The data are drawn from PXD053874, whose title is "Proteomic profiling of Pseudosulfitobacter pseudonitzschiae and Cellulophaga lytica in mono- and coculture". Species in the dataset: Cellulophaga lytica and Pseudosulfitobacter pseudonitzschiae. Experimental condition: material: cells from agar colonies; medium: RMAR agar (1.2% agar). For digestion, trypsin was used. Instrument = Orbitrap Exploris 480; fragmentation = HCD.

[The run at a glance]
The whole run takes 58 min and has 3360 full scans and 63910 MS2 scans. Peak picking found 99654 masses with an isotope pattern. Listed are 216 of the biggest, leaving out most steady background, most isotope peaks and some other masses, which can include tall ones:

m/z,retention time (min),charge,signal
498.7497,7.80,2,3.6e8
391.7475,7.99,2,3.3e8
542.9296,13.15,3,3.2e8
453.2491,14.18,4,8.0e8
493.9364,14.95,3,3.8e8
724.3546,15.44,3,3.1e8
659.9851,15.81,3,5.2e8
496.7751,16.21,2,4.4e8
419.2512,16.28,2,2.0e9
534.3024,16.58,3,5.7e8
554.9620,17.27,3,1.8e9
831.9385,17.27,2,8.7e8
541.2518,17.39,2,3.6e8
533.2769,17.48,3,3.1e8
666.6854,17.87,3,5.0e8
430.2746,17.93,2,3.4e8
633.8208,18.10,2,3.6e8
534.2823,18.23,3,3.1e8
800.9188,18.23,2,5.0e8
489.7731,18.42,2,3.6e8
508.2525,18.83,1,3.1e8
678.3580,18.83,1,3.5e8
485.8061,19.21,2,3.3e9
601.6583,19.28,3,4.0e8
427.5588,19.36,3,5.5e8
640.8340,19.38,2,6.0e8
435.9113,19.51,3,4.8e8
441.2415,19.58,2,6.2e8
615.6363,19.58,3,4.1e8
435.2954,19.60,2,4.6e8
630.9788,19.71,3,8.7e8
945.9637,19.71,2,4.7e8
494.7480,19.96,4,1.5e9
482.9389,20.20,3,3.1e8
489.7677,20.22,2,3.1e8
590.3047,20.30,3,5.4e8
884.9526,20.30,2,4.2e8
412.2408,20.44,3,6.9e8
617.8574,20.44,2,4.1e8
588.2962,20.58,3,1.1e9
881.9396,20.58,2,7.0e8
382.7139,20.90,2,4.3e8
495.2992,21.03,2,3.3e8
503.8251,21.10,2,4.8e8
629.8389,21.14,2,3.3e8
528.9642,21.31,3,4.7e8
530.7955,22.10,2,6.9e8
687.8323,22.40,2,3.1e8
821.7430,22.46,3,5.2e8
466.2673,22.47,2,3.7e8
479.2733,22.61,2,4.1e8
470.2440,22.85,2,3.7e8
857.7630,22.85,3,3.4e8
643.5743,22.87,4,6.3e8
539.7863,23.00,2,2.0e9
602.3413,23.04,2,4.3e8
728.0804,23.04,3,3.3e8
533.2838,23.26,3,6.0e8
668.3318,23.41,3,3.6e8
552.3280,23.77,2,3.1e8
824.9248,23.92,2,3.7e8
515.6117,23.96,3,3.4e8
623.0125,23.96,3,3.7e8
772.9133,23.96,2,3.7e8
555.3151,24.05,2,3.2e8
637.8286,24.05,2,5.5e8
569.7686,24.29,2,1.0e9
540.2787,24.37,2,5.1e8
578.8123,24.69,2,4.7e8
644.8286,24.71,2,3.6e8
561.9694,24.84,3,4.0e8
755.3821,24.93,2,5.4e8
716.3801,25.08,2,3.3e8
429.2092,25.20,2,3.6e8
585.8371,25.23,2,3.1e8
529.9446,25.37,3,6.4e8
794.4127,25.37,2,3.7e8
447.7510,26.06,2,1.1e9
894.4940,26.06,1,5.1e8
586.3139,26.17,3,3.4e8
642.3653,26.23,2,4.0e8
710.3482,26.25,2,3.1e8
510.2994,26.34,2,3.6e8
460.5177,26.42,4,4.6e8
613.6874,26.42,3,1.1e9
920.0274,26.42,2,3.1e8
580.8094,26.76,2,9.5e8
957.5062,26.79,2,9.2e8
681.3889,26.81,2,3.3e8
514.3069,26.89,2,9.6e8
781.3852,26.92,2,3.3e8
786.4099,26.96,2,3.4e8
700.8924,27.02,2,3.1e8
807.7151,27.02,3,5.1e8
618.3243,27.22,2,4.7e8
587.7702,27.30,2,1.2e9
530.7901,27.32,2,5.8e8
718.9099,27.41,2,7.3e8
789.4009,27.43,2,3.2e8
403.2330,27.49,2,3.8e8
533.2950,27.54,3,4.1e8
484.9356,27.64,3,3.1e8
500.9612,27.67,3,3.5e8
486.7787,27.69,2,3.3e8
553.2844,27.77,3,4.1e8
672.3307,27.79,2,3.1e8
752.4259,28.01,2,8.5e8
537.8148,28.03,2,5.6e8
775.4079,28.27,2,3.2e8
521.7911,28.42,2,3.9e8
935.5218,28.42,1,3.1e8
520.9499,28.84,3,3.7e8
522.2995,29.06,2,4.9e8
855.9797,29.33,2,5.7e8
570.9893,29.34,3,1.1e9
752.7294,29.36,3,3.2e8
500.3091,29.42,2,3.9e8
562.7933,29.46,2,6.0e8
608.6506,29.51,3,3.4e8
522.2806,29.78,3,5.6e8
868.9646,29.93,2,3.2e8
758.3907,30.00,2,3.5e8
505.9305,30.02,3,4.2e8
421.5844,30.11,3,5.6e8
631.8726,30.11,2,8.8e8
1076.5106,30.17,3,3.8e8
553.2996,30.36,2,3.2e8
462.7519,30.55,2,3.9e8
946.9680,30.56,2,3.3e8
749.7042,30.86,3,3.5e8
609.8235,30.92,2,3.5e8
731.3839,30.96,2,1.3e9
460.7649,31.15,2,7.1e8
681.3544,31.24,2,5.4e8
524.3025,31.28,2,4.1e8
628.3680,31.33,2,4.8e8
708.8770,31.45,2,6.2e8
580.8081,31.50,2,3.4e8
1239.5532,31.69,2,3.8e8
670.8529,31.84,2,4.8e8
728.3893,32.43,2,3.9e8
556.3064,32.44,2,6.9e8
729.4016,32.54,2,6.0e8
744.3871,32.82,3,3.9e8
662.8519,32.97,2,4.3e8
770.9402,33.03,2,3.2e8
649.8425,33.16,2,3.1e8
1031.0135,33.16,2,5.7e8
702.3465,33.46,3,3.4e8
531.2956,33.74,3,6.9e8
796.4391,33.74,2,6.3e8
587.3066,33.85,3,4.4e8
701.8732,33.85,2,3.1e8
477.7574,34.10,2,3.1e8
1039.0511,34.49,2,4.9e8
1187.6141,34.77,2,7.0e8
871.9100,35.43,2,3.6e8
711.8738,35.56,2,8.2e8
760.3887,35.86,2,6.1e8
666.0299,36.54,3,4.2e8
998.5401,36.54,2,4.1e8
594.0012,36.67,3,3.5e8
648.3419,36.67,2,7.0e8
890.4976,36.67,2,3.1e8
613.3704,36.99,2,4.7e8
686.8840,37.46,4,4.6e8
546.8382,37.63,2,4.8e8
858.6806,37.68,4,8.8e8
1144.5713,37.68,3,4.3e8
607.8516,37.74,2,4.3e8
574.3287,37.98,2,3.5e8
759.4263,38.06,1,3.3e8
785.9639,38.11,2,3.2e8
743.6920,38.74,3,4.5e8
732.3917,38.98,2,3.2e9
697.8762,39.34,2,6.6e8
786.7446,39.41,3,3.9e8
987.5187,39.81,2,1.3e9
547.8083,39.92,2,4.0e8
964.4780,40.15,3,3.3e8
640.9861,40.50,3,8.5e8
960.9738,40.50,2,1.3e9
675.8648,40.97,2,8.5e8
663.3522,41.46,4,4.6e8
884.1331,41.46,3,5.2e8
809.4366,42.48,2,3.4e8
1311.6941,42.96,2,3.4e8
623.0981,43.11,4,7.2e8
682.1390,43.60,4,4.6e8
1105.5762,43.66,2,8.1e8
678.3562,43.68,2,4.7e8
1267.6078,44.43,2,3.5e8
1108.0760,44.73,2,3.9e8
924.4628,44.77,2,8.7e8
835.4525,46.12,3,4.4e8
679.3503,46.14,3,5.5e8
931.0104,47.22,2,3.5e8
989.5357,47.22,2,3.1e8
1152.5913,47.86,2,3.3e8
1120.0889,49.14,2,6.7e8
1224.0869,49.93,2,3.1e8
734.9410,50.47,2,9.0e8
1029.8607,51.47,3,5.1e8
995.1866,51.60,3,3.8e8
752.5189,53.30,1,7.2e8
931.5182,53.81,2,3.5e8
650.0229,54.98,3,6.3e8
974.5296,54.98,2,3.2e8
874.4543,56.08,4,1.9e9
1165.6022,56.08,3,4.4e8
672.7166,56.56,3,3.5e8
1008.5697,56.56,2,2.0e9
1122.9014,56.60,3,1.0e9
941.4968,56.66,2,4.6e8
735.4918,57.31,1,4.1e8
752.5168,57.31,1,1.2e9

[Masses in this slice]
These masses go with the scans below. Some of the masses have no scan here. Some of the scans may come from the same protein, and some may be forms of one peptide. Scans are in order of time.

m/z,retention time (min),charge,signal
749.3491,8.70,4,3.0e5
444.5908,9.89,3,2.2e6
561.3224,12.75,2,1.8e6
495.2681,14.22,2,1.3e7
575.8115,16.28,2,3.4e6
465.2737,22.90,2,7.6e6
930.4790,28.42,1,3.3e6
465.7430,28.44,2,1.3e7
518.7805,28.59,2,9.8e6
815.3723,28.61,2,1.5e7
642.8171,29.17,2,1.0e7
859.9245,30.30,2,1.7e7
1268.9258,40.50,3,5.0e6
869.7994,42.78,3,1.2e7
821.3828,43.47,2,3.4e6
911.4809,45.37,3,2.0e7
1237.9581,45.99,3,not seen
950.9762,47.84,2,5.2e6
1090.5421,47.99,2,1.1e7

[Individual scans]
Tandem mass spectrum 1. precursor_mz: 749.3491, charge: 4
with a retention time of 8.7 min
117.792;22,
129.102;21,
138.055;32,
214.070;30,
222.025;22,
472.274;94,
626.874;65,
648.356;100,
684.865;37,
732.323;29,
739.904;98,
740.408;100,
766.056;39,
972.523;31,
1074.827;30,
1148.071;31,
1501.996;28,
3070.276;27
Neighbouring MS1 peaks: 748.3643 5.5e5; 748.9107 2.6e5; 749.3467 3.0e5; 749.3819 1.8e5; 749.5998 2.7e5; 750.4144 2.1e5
Best match: unknown

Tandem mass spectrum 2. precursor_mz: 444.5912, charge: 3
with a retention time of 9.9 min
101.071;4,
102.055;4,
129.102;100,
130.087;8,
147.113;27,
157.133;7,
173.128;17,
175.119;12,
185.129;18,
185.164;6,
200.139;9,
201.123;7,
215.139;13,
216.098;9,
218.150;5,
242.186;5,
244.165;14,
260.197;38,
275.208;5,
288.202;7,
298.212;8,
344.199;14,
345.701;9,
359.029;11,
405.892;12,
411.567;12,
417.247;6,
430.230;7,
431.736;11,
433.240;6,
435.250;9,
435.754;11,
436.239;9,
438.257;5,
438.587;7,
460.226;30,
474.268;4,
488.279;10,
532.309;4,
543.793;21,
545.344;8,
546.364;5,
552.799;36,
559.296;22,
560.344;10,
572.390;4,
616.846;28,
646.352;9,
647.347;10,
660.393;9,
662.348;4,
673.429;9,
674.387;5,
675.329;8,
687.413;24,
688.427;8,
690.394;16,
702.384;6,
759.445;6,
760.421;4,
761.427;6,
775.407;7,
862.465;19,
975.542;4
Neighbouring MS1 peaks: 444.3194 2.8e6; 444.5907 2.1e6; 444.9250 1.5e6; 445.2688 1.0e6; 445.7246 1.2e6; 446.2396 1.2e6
Best match: VKEISTEKELR
Confidence: 99%
Protein: DNA repair protein RadA (radA, F0RES9)
Ions assigned: 552.80 = y9++; 616.85 = y10++; 543.79 = y9-H2O++; 862.47 = y7; 175.12 = y1; 411.57 = y10+++; 431.74 = y7++; 488.28 = y8++; 545.34 = y4; 288.20 = y2; 438.59 = precursor-H2O+++; 417.25 = y3; 674.39 = y5; 975.54 = y8; 102.06 = imm(E)

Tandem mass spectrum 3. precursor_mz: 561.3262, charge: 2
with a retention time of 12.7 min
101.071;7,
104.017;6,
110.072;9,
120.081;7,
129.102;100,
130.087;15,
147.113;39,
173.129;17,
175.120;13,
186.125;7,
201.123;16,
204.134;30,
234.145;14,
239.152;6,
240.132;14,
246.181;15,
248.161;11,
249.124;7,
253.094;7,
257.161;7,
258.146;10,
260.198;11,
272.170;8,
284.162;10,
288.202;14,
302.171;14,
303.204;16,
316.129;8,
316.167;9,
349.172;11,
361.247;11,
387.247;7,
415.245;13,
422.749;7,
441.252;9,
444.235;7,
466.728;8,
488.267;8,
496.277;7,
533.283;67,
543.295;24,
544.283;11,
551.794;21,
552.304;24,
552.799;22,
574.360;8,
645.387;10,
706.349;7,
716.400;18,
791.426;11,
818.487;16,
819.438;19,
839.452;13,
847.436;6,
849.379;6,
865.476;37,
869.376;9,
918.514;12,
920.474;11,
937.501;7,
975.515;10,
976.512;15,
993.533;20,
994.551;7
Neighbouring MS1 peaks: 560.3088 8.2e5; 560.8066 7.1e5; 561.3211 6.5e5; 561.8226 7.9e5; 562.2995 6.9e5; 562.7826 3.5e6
Best match: none found
Some peaks fit a peptide that may have been co-isolated: KQGYATGIVGK, charge 2, m/z 561.33; its peaks: 147.11 = y1; 204.13 = y2; 257.16 = b2; 303.20 = y3; 574.36 = y6; 706.35 = b7; 819.44 = b8; 865.48 = y9; 993.53 = y10

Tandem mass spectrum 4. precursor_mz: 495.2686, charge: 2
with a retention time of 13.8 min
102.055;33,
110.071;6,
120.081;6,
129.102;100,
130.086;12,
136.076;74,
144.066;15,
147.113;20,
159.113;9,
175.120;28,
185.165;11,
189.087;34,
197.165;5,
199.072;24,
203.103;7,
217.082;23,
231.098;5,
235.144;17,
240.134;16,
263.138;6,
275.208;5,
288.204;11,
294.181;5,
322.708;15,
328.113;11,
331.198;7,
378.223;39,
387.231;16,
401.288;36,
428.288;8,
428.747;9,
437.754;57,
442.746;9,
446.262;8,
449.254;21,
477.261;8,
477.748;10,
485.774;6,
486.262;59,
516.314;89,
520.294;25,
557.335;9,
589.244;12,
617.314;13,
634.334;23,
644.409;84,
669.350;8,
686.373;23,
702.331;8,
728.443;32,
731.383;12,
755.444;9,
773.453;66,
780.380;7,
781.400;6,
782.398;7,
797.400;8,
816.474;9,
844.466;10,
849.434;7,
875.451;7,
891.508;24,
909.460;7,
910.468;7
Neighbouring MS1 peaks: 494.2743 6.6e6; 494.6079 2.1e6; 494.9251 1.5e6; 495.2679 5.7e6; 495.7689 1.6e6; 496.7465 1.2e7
Best match: not identified

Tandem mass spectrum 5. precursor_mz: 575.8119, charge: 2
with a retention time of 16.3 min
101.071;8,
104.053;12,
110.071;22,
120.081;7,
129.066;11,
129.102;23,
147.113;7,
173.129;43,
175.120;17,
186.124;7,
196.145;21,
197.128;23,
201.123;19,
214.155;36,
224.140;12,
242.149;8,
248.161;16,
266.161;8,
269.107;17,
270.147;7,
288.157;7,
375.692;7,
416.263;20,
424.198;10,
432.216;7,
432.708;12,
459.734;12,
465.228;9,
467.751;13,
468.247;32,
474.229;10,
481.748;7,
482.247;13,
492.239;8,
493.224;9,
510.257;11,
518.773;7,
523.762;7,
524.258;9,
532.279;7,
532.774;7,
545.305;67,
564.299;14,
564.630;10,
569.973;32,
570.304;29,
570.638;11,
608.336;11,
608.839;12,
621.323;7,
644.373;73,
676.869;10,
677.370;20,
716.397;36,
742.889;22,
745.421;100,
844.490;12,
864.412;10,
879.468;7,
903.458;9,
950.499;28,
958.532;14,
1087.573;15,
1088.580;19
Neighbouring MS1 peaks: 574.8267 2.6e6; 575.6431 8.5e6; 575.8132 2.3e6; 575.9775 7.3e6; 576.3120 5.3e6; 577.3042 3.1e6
Best match: SLSFPKQDTK
Confidence: 99%
Protein: Diaminopimelate epimerase (dapF, F0REQ0)
Ions assigned: 173.13 = a2; 716.40 = y6; 950.50 = y8; 129.10 = y1-H2O; 201.12 = b2; 248.16 = y2; 903.46 = b8; 101.07 = imm(Q); 147.11 = y1; 288.16 = b3; 270.15 = b3-H2O; 120.08 = imm(F); 532.28 = b5

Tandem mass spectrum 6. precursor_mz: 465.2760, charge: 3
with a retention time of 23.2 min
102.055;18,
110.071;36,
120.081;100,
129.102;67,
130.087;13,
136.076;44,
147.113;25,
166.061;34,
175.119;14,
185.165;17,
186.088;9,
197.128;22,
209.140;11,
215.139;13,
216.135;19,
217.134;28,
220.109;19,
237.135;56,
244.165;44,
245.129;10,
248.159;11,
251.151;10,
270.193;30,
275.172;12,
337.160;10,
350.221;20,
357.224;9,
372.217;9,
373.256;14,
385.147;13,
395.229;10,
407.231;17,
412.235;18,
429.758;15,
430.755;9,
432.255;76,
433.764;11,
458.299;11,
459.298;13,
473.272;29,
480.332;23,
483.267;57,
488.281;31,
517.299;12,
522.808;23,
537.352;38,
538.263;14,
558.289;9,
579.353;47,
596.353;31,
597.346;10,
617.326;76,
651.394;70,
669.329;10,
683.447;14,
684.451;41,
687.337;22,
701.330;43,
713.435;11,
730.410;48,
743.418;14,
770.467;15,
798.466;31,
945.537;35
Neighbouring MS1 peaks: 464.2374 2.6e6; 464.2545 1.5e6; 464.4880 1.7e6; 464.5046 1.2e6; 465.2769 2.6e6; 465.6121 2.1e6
Best match: VHLVSKIEDVVR
Confidence: 99%
Protein: DNA repair protein RadA (radA, F0RES9)
Ions assigned: 617.33 = y5; 432.26 = y11+++; 237.14 = b2; 730.41 = y6; 579.35 = y10++; 110.07 = imm(H); 945.54 = y8; 488.28 = y4; 473.27 = y8++; 522.81 = y9++; 350.22 = b3; 102.06 = imm(E); 429.76 = y7++; 175.12 = y1; 373.26 = y3; 209.14 = a2
Probable second peptide in the scan: RIPLGNFIAHQK, charge 3, m/z 465.27; its peaks: 147.11 = y1; 270.19 = b2; 275.17 = y2; 480.33 = b4; 483.27 = y4; 537.35 = b5; 596.35 = y5; 651.39 = b6; 743.42 = y6; 798.47 = b7

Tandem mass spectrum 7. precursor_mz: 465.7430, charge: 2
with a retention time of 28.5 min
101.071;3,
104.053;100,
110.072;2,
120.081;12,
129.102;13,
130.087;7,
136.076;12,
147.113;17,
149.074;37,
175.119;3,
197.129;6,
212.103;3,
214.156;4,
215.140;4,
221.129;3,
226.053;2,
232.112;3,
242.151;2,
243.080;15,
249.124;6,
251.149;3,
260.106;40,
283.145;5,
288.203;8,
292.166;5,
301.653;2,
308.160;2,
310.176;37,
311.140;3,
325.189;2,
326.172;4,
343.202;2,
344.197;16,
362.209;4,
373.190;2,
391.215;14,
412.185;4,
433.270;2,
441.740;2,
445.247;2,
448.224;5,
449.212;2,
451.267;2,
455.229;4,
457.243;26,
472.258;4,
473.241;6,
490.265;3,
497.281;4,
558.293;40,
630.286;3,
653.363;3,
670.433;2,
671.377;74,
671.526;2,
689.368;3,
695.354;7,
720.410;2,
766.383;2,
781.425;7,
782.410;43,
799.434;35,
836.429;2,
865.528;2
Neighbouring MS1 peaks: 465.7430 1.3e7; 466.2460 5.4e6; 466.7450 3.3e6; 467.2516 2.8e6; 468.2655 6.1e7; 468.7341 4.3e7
Best match: MQITFYK
Confidence: 99%
Protein: Diaminopimelate epimerase (dapF, F0REQ0)
Ions assigned: 104.05 = imm(M); 671.38 = y5; 782.41 = y6-NH3; 260.11 = b2; 558.29 = y4; 310.18 = y2; 799.43 = y6; 457.24 = y3; 147.11 = y1; 344.20 = int(ITF-H2O); 243.08 = b2-NH3; 391.22 = y6-H2O++; 129.10 = y1-H2O; 120.08 = imm(F); 136.08 = imm(Y); 781.43 = y6-H2O; 130.09 = y1-NH3; 197.13 = int(IT-H2O); 249.12 = int(TF); 283.15 = int(FY-CO); 292.17 = y2-H2O; 215.14 = int(IT); 214.16 = int(QI-CO); 362.21 = int(ITF); 412.19 = int(TFY); 221.13 = int(TF-CO); 653.36 = y5-H2O; 311.14 = int(FY); 232.11 = a2; 490.27 = int(QITF); 101.07 = imm(Q); 242.15 = int(QI); 373.19 = b3

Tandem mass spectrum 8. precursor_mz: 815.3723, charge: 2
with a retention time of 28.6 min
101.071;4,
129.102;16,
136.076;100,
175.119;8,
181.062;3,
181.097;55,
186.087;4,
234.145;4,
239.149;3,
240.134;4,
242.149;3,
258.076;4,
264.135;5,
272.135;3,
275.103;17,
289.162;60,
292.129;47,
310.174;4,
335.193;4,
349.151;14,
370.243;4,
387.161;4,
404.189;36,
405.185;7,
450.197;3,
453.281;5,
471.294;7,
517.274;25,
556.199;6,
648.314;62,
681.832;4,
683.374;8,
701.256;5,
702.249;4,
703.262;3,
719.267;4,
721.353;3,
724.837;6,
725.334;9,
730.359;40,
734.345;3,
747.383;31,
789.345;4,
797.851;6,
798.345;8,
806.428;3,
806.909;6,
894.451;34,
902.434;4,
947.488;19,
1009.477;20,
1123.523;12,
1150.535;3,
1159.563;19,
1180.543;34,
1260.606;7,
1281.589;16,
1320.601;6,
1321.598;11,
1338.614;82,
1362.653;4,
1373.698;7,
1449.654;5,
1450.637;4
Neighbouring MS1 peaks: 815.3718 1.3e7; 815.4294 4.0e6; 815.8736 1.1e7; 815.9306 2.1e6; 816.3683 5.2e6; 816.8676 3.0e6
Best match: YQGTGNDFVMIDNR
Confidence: 99%
Protein: Diaminopimelate epimerase (dapF, F0REQ0)
Ions assigned: 136.08 = imm(Y); 1338.61 = y12; 648.31 = y5; 289.16 = y2; 292.13 = b2; 730.36 = y6-NH3; 404.19 = y3; 894.45 = y7; 1180.54 = y10; 747.38 = y6; 517.27 = y4; 1009.48 = y8; 275.10 = b2-NH3; 1281.59 = y11; 349.15 = b3; 1123.52 = y9; 725.33 = y13-H2O++ M+1; 175.12 = y1; 1320.60 = y12-H2O; 724.84 = y13-H2O++; 1449.65 = y13-NH3; 264.14 = a2; 719.27 = b7-NH3; 387.16 = y3-NH3; 101.07 = imm(Q); 186.09 = int(QG); 450.20 = b4; 272.14 = y2-NH3

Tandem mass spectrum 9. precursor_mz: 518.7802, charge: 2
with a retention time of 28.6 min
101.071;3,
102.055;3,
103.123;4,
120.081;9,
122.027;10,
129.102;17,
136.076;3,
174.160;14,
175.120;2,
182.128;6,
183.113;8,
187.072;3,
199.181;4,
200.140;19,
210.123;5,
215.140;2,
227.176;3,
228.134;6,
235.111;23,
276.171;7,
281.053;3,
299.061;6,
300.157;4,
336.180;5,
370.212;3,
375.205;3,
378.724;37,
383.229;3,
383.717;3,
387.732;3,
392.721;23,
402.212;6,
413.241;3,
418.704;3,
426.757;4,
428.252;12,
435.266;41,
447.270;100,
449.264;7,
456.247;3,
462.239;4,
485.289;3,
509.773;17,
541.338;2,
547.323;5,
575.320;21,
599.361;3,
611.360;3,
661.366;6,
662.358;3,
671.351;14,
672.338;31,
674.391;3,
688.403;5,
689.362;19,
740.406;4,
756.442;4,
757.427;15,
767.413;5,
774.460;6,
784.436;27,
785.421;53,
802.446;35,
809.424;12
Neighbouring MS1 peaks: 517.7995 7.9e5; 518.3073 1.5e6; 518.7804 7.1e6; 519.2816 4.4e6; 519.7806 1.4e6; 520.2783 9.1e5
Best match: QVFKGEIIC
Confidence: 70%
Protein: Diaminopimelate epimerase (dapF, F0REQ0), if the peptide is right
Ions assigned: 785.42 = b7-NH3; 802.45 = b7; 672.34 = b6-NH3; 784.44 = b7-H2O; 392.72 = b7-H2O++; 235.11 = y2; 689.36 = b6; 200.14 = a2; 509.77 = precursor-H2O++; 671.35 = b6-H2O; 809.42 = y7; 428.25 = int(KGEI); 122.03 = y1; 120.08 = imm(F); 276.17 = int(FK); 449.26 = b8-H2O++; 228.13 = b2; 661.37 = a6; 210.12 = b2-H2O; 336.18 = b6-H2O++; 300.16 = int(GEI); 199.18 = int(II-CO); 101.07 = a1; 187.07 = int(GE); 102.06 = imm(E); 485.29 = b4-H2O; 413.24 = int(GEII); 662.36 = y6; 375.21 = b3; 227.18 = int(II)

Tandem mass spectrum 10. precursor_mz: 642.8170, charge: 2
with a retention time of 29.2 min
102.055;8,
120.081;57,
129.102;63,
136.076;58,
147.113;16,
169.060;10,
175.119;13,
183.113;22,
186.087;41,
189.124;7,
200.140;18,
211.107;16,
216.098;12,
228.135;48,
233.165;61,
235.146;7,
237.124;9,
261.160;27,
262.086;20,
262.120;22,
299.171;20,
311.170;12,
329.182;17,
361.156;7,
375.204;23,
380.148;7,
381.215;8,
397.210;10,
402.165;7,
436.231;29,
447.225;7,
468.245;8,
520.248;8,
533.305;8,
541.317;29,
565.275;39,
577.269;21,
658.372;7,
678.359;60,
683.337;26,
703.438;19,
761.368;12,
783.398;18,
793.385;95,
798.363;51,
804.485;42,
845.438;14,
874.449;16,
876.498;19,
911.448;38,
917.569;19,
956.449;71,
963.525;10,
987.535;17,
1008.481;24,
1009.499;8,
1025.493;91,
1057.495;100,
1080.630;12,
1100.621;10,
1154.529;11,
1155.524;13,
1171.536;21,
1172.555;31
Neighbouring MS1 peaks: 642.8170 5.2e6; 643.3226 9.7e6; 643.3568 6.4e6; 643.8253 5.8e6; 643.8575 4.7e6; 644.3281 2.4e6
Best match: LNTYDLEFNR
Confidence: 99%
Protein: DNA repair protein RadA (radA, F0RES9)
Ions assigned: 1057.50 = y8; 793.39 = y6; 956.45 = y7; 678.36 = y5; 136.08 = imm(Y); 120.08 = imm(F); 228.14 = b2; 565.28 = y4; 436.23 = y3; 262.12 = int(FN); 1171.54 = y9; 577.27 = y9-H2O++; 200.14 = a2; 329.18 = b3; 211.11 = b2-NH3; 175.12 = y1; 311.17 = b3-H2O; 216.10 = int(NT); 520.25 = y8-H2O++; 102.06 = imm(E); 380.15 = int(TYD)
Probable second peptide in the scan: IFNLDTNAYSK, charge 2, m/z 643.33; its peaks: 147.11 = y1; 261.16 = b2; 375.20 = b3; 397.21 = y3; 468.25 = y4; 683.34 = y6; 798.36 = y7; 911.45 = y8; 1025.49 = y9; 1172.56 = y10

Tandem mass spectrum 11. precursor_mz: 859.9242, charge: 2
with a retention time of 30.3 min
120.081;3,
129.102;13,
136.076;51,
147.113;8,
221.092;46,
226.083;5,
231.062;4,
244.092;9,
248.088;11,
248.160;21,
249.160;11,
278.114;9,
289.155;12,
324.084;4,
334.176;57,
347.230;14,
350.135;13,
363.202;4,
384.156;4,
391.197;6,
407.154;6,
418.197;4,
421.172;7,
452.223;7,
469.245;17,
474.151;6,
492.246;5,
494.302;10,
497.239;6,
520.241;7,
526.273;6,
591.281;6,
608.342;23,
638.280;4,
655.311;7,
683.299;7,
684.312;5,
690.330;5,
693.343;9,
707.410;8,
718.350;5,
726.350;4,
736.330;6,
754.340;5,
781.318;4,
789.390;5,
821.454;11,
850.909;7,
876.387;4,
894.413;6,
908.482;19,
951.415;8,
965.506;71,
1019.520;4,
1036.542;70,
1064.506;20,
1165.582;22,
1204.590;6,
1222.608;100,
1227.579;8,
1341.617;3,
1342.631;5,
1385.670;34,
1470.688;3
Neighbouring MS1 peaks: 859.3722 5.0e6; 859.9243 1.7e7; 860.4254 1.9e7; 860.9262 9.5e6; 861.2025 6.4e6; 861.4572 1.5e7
Best match: YGLYGEAGSNVNFVTK
Confidence: 99%
Protein: Diaminopimelate epimerase (dapF, F0REQ0)
Ions assigned: 1222.61 = y12; 965.51 = y9; 1036.54 = y10; 334.18 = b3; 136.08 = imm(Y); 221.09 = b2; 1385.67 = y13; 608.34 = y5; 1165.58 = y11; 248.16 = y2; 908.48 = y8; 469.25 = a4; 347.23 = y3; 350.14 = int(YGE); 129.10 = y1-H2O; 821.45 = y7; 494.30 = y4; 693.34 = y13++; 147.11 = y1; 707.41 = y6; 655.31 = a6; 850.91 = precursor-H2O++; 683.30 = b6; 421.17 = int(YGEA); 1204.59 = y12-H2O; 497.24 = b4; 391.20 = int(GLYG); 736.33 = b7-H2O; 754.34 = b7; 1019.52 = y10-NH3; 726.35 = a7; 120.08 = imm(F)

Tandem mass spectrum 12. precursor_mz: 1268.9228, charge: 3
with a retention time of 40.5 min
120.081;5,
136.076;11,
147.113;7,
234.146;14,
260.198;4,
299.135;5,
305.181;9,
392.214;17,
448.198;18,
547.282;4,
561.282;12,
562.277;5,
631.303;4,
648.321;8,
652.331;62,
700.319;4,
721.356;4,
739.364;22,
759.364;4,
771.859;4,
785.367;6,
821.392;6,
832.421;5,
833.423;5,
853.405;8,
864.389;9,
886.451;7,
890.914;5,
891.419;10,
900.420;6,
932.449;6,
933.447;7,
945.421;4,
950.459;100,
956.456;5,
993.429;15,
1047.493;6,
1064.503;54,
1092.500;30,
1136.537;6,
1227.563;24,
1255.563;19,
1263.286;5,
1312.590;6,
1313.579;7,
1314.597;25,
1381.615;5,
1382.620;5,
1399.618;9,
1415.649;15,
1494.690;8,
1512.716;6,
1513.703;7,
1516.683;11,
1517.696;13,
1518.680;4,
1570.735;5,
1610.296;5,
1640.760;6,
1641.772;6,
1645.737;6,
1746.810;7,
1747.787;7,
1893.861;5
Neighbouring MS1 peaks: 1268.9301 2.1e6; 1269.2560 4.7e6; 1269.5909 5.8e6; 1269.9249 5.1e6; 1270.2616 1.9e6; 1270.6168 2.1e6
Best match: unknown

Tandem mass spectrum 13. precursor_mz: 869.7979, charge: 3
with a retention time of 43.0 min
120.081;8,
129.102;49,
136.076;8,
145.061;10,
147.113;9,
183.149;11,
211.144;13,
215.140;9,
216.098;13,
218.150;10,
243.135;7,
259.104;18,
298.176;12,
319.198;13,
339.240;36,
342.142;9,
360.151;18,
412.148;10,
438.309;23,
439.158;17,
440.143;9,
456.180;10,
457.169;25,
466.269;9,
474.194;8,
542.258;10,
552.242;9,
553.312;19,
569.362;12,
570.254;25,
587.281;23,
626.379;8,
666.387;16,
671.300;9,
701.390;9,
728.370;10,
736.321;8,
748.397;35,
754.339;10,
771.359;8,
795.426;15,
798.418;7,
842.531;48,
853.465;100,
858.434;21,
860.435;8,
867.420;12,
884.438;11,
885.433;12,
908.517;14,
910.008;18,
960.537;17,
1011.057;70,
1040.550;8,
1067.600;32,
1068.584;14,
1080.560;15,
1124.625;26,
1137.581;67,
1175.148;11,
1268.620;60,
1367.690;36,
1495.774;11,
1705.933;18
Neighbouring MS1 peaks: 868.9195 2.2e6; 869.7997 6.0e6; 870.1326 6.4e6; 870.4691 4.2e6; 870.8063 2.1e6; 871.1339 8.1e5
Best match: SGNTNLTTIPIKVMGGDLEISFTAK
Confidence: 99%
Protein: Diaminopimelate epimerase (dapF, F0REQ0)
Ions assigned: 853.47 = y16++; 1011.06 = y19++; 1137.58 = y11; 1268.62 = y12; 129.10 = y1-H2O; 339.24 = int(PIK); 1367.69 = y13; 748.40 = y14++; 1067.60 = y20++; 1124.63 = y21++; 570.25 = b6-NH3; 457.17 = b5-NH3; 438.31 = int(PIKV); 587.28 = b6; 259.10 = b3; 1705.93 = y16; 360.15 = b4; 910.01 = y17++; 960.54 = y18++; 666.39 = y6; 1080.56 = y10; 795.43 = y7; 908.52 = y8; 211.14 = int(IP); 216.10 = int(NT); 319.20 = y3; 885.43 = b9-NH3; 1495.77 = y14; 183.15 = int(IP-CO); 884.44 = b9-H2O; 1175.15 = y22++; 218.15 = y2; 145.06 = b2; 456.18 = b5-H2O; 147.11 = y1; 215.14 = int(LT); 671.30 = b7-NH3; 342.14 = b4-H2O; 466.27 = y4; 120.08 = imm(F); 474.19 = b5; 771.36 = b8-H2O; 243.14 = int(LE)

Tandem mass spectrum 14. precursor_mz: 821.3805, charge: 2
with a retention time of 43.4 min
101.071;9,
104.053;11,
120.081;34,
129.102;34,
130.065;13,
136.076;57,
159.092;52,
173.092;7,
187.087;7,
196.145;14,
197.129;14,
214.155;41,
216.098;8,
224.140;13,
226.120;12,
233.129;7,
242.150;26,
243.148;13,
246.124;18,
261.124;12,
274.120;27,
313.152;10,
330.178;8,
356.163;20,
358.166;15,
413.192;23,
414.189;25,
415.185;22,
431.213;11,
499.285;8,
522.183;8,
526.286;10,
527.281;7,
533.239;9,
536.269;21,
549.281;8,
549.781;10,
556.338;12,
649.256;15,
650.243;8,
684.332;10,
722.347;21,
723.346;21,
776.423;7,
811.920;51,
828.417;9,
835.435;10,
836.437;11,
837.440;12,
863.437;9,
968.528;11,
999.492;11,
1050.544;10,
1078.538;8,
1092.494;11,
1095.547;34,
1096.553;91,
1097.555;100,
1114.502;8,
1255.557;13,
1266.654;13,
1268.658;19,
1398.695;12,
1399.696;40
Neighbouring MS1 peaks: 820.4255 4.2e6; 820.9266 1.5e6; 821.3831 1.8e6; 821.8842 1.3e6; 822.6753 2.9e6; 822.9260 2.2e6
Best match: not identified

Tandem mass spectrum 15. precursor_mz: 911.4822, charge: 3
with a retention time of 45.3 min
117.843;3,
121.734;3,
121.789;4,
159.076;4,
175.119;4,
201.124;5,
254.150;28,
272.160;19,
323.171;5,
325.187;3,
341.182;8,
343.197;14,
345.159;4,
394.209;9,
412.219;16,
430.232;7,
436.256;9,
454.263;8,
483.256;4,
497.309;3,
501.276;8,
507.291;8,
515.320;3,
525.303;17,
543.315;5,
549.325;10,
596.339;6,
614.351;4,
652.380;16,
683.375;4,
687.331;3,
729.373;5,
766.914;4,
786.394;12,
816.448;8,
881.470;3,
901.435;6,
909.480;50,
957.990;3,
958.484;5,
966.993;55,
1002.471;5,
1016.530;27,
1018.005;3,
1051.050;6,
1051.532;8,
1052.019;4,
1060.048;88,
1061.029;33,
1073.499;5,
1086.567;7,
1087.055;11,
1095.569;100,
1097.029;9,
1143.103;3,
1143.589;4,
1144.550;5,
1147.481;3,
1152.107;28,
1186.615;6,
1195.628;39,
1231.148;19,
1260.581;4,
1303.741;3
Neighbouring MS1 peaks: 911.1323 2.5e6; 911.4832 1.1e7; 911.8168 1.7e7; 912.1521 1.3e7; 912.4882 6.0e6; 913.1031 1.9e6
Best match: unknown

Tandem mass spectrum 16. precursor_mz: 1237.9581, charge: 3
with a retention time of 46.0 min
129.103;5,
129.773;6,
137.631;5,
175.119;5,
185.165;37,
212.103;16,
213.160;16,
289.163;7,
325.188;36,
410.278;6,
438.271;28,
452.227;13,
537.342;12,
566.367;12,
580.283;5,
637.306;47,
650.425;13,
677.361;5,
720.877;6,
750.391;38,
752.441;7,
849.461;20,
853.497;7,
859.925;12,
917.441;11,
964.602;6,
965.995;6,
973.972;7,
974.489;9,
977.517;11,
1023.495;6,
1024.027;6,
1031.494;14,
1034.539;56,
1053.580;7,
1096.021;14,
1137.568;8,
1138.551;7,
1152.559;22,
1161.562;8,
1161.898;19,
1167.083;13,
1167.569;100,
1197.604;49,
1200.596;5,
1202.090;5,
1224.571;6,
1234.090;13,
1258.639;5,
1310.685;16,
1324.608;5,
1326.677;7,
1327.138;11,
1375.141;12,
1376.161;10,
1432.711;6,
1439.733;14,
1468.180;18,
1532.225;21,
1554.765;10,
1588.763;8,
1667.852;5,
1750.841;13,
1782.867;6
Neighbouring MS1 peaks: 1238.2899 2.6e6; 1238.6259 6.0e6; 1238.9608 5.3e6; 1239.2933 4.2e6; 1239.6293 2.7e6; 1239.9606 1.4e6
Best match: unknown

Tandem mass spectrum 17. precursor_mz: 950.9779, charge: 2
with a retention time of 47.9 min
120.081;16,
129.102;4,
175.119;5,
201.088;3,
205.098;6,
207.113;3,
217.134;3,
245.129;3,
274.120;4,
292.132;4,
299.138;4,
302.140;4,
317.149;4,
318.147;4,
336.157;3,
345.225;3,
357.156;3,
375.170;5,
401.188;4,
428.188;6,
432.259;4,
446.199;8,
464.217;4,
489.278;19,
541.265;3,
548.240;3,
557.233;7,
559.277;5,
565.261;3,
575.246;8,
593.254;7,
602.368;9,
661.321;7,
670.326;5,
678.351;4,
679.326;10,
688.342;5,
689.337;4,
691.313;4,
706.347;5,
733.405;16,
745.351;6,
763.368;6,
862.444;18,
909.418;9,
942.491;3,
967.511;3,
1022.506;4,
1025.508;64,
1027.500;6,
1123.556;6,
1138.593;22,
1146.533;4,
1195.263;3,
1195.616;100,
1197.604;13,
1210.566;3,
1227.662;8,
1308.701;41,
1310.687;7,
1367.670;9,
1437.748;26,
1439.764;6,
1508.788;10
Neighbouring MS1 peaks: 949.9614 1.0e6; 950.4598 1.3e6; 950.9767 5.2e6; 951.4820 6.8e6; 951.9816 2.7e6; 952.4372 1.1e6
Best match: FGSTAELGIYEMLGSGLR
Confidence: 99%
Protein: DNA repair protein RadA (radA, F0RES9)
Ions assigned: 1195.62 = y11; 1025.51 = y9; 1308.70 = y12; 1437.75 = y13; 1138.59 = y10; 489.28 = y5; 862.44 = y8; 733.41 = y7; 120.08 = imm(F); 1508.79 = y14; 602.37 = y6; 446.20 = b5-H2O; 575.25 = b6-H2O; 593.25 = b6; 745.35 = b8-H2O; 205.10 = b2; 763.37 = b8; 706.35 = b7; 175.12 = y1; 688.34 = b7-H2O; 375.17 = b4-H2O; 317.15 = int(GSTA); 274.12 = b3-H2O; 432.26 = y4; 464.22 = b5; 678.35 = a7; 292.13 = b3; 565.26 = a6; 201.09 = int(AE); 345.23 = y3

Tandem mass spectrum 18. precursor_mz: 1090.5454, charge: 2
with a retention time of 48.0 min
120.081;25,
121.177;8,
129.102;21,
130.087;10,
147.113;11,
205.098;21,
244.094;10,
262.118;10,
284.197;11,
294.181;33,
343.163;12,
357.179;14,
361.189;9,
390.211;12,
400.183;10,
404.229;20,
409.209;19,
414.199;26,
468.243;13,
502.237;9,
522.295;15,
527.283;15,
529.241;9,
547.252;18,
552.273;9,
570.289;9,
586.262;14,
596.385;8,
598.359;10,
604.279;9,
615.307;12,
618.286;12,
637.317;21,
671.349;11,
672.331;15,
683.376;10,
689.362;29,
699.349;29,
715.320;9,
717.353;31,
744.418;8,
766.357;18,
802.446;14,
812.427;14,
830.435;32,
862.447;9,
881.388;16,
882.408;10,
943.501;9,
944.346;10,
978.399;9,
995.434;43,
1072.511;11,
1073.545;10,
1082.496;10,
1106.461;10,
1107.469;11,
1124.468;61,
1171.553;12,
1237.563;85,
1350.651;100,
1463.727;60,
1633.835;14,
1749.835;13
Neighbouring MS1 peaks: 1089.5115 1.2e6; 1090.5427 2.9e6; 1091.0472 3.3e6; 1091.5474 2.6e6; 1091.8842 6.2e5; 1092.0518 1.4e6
Best match: FGVGADGLILLENDEDLDFK
Confidence: 99%
Protein: Diaminopimelate epimerase (dapF, F0REQ0)
Ions assigned: 1350.65 = y11; 1237.56 = y10; 1124.47 = y9; 1463.73 = y12; 995.43 = y8; 294.18 = y2; 830.44 = b9; 717.35 = b8; 699.35 = b8-H2O; 689.36 = a8; 120.08 = imm(F); 637.32 = y5; 205.10 = b2; 129.10 = y1-H2O; 409.21 = y3; 766.36 = y6; 547.25 = b6; 881.39 = y7; 522.30 = y4; 1633.84 = y14; 802.45 = a9; 812.43 = b9-H2O; 357.18 = int(LEN); 586.26 = b7-H2O; 343.16 = int(VGAD); 1107.47 = y9-NH3; 147.11 = y1; 284.20 = int(GLI); 244.09 = int(EN); 130.09 = y1-NH3; 1106.46 = y9-H2O; 604.28 = b7; 978.40 = y8-NH3; 361.19 = b4; 529.24 = b6-H2O

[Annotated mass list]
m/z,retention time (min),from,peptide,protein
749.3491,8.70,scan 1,unassigned,-
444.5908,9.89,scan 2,VKEISTEKELR,radA
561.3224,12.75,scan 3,unassigned,-
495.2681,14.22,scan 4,unassigned,-
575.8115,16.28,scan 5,SLSFPKQDTK,dapF
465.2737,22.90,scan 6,VHLVSKIEDVVR,radA
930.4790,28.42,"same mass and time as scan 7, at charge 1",MQITFYK,dapF
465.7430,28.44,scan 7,MQITFYK,dapF
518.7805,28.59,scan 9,QVFKGEIIC (uncertain),"dapF, if the peptide is right"
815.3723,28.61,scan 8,YQGTGNDFVMIDNR,dapF
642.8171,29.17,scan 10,LNTYDLEFNR,radA
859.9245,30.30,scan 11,YGLYGEAGSNVNFVTK,dapF
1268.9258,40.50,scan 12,unassigned,-
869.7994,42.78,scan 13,SGNTNLTTIPIKVMGGDLEISFTAK,dapF
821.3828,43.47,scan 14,unassigned,-
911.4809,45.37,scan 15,unassigned,-
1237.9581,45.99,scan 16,unassigned,-
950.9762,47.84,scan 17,FGSTAELGIYEMLGSGLR,radA
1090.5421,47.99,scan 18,FGVGADGLILLENDEDLDFK,dapF

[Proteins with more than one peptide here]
- Scans 2, 6, 10 and 17: 4 peptides of DNA repair protein RadA (radA, F0RES9). These scans cover residues 62-82, 255-272 and 438-449 of its 453 residues.
- Scans 5, 7, 8, 11, 13 and 18: 6 peptides of Diaminopimelate epimerase (dapF, F0REQ0). These scans cover residues 1-31, 41-60, 160-175 and 210-234 of its 257 residues. Scan 9 may belong here too.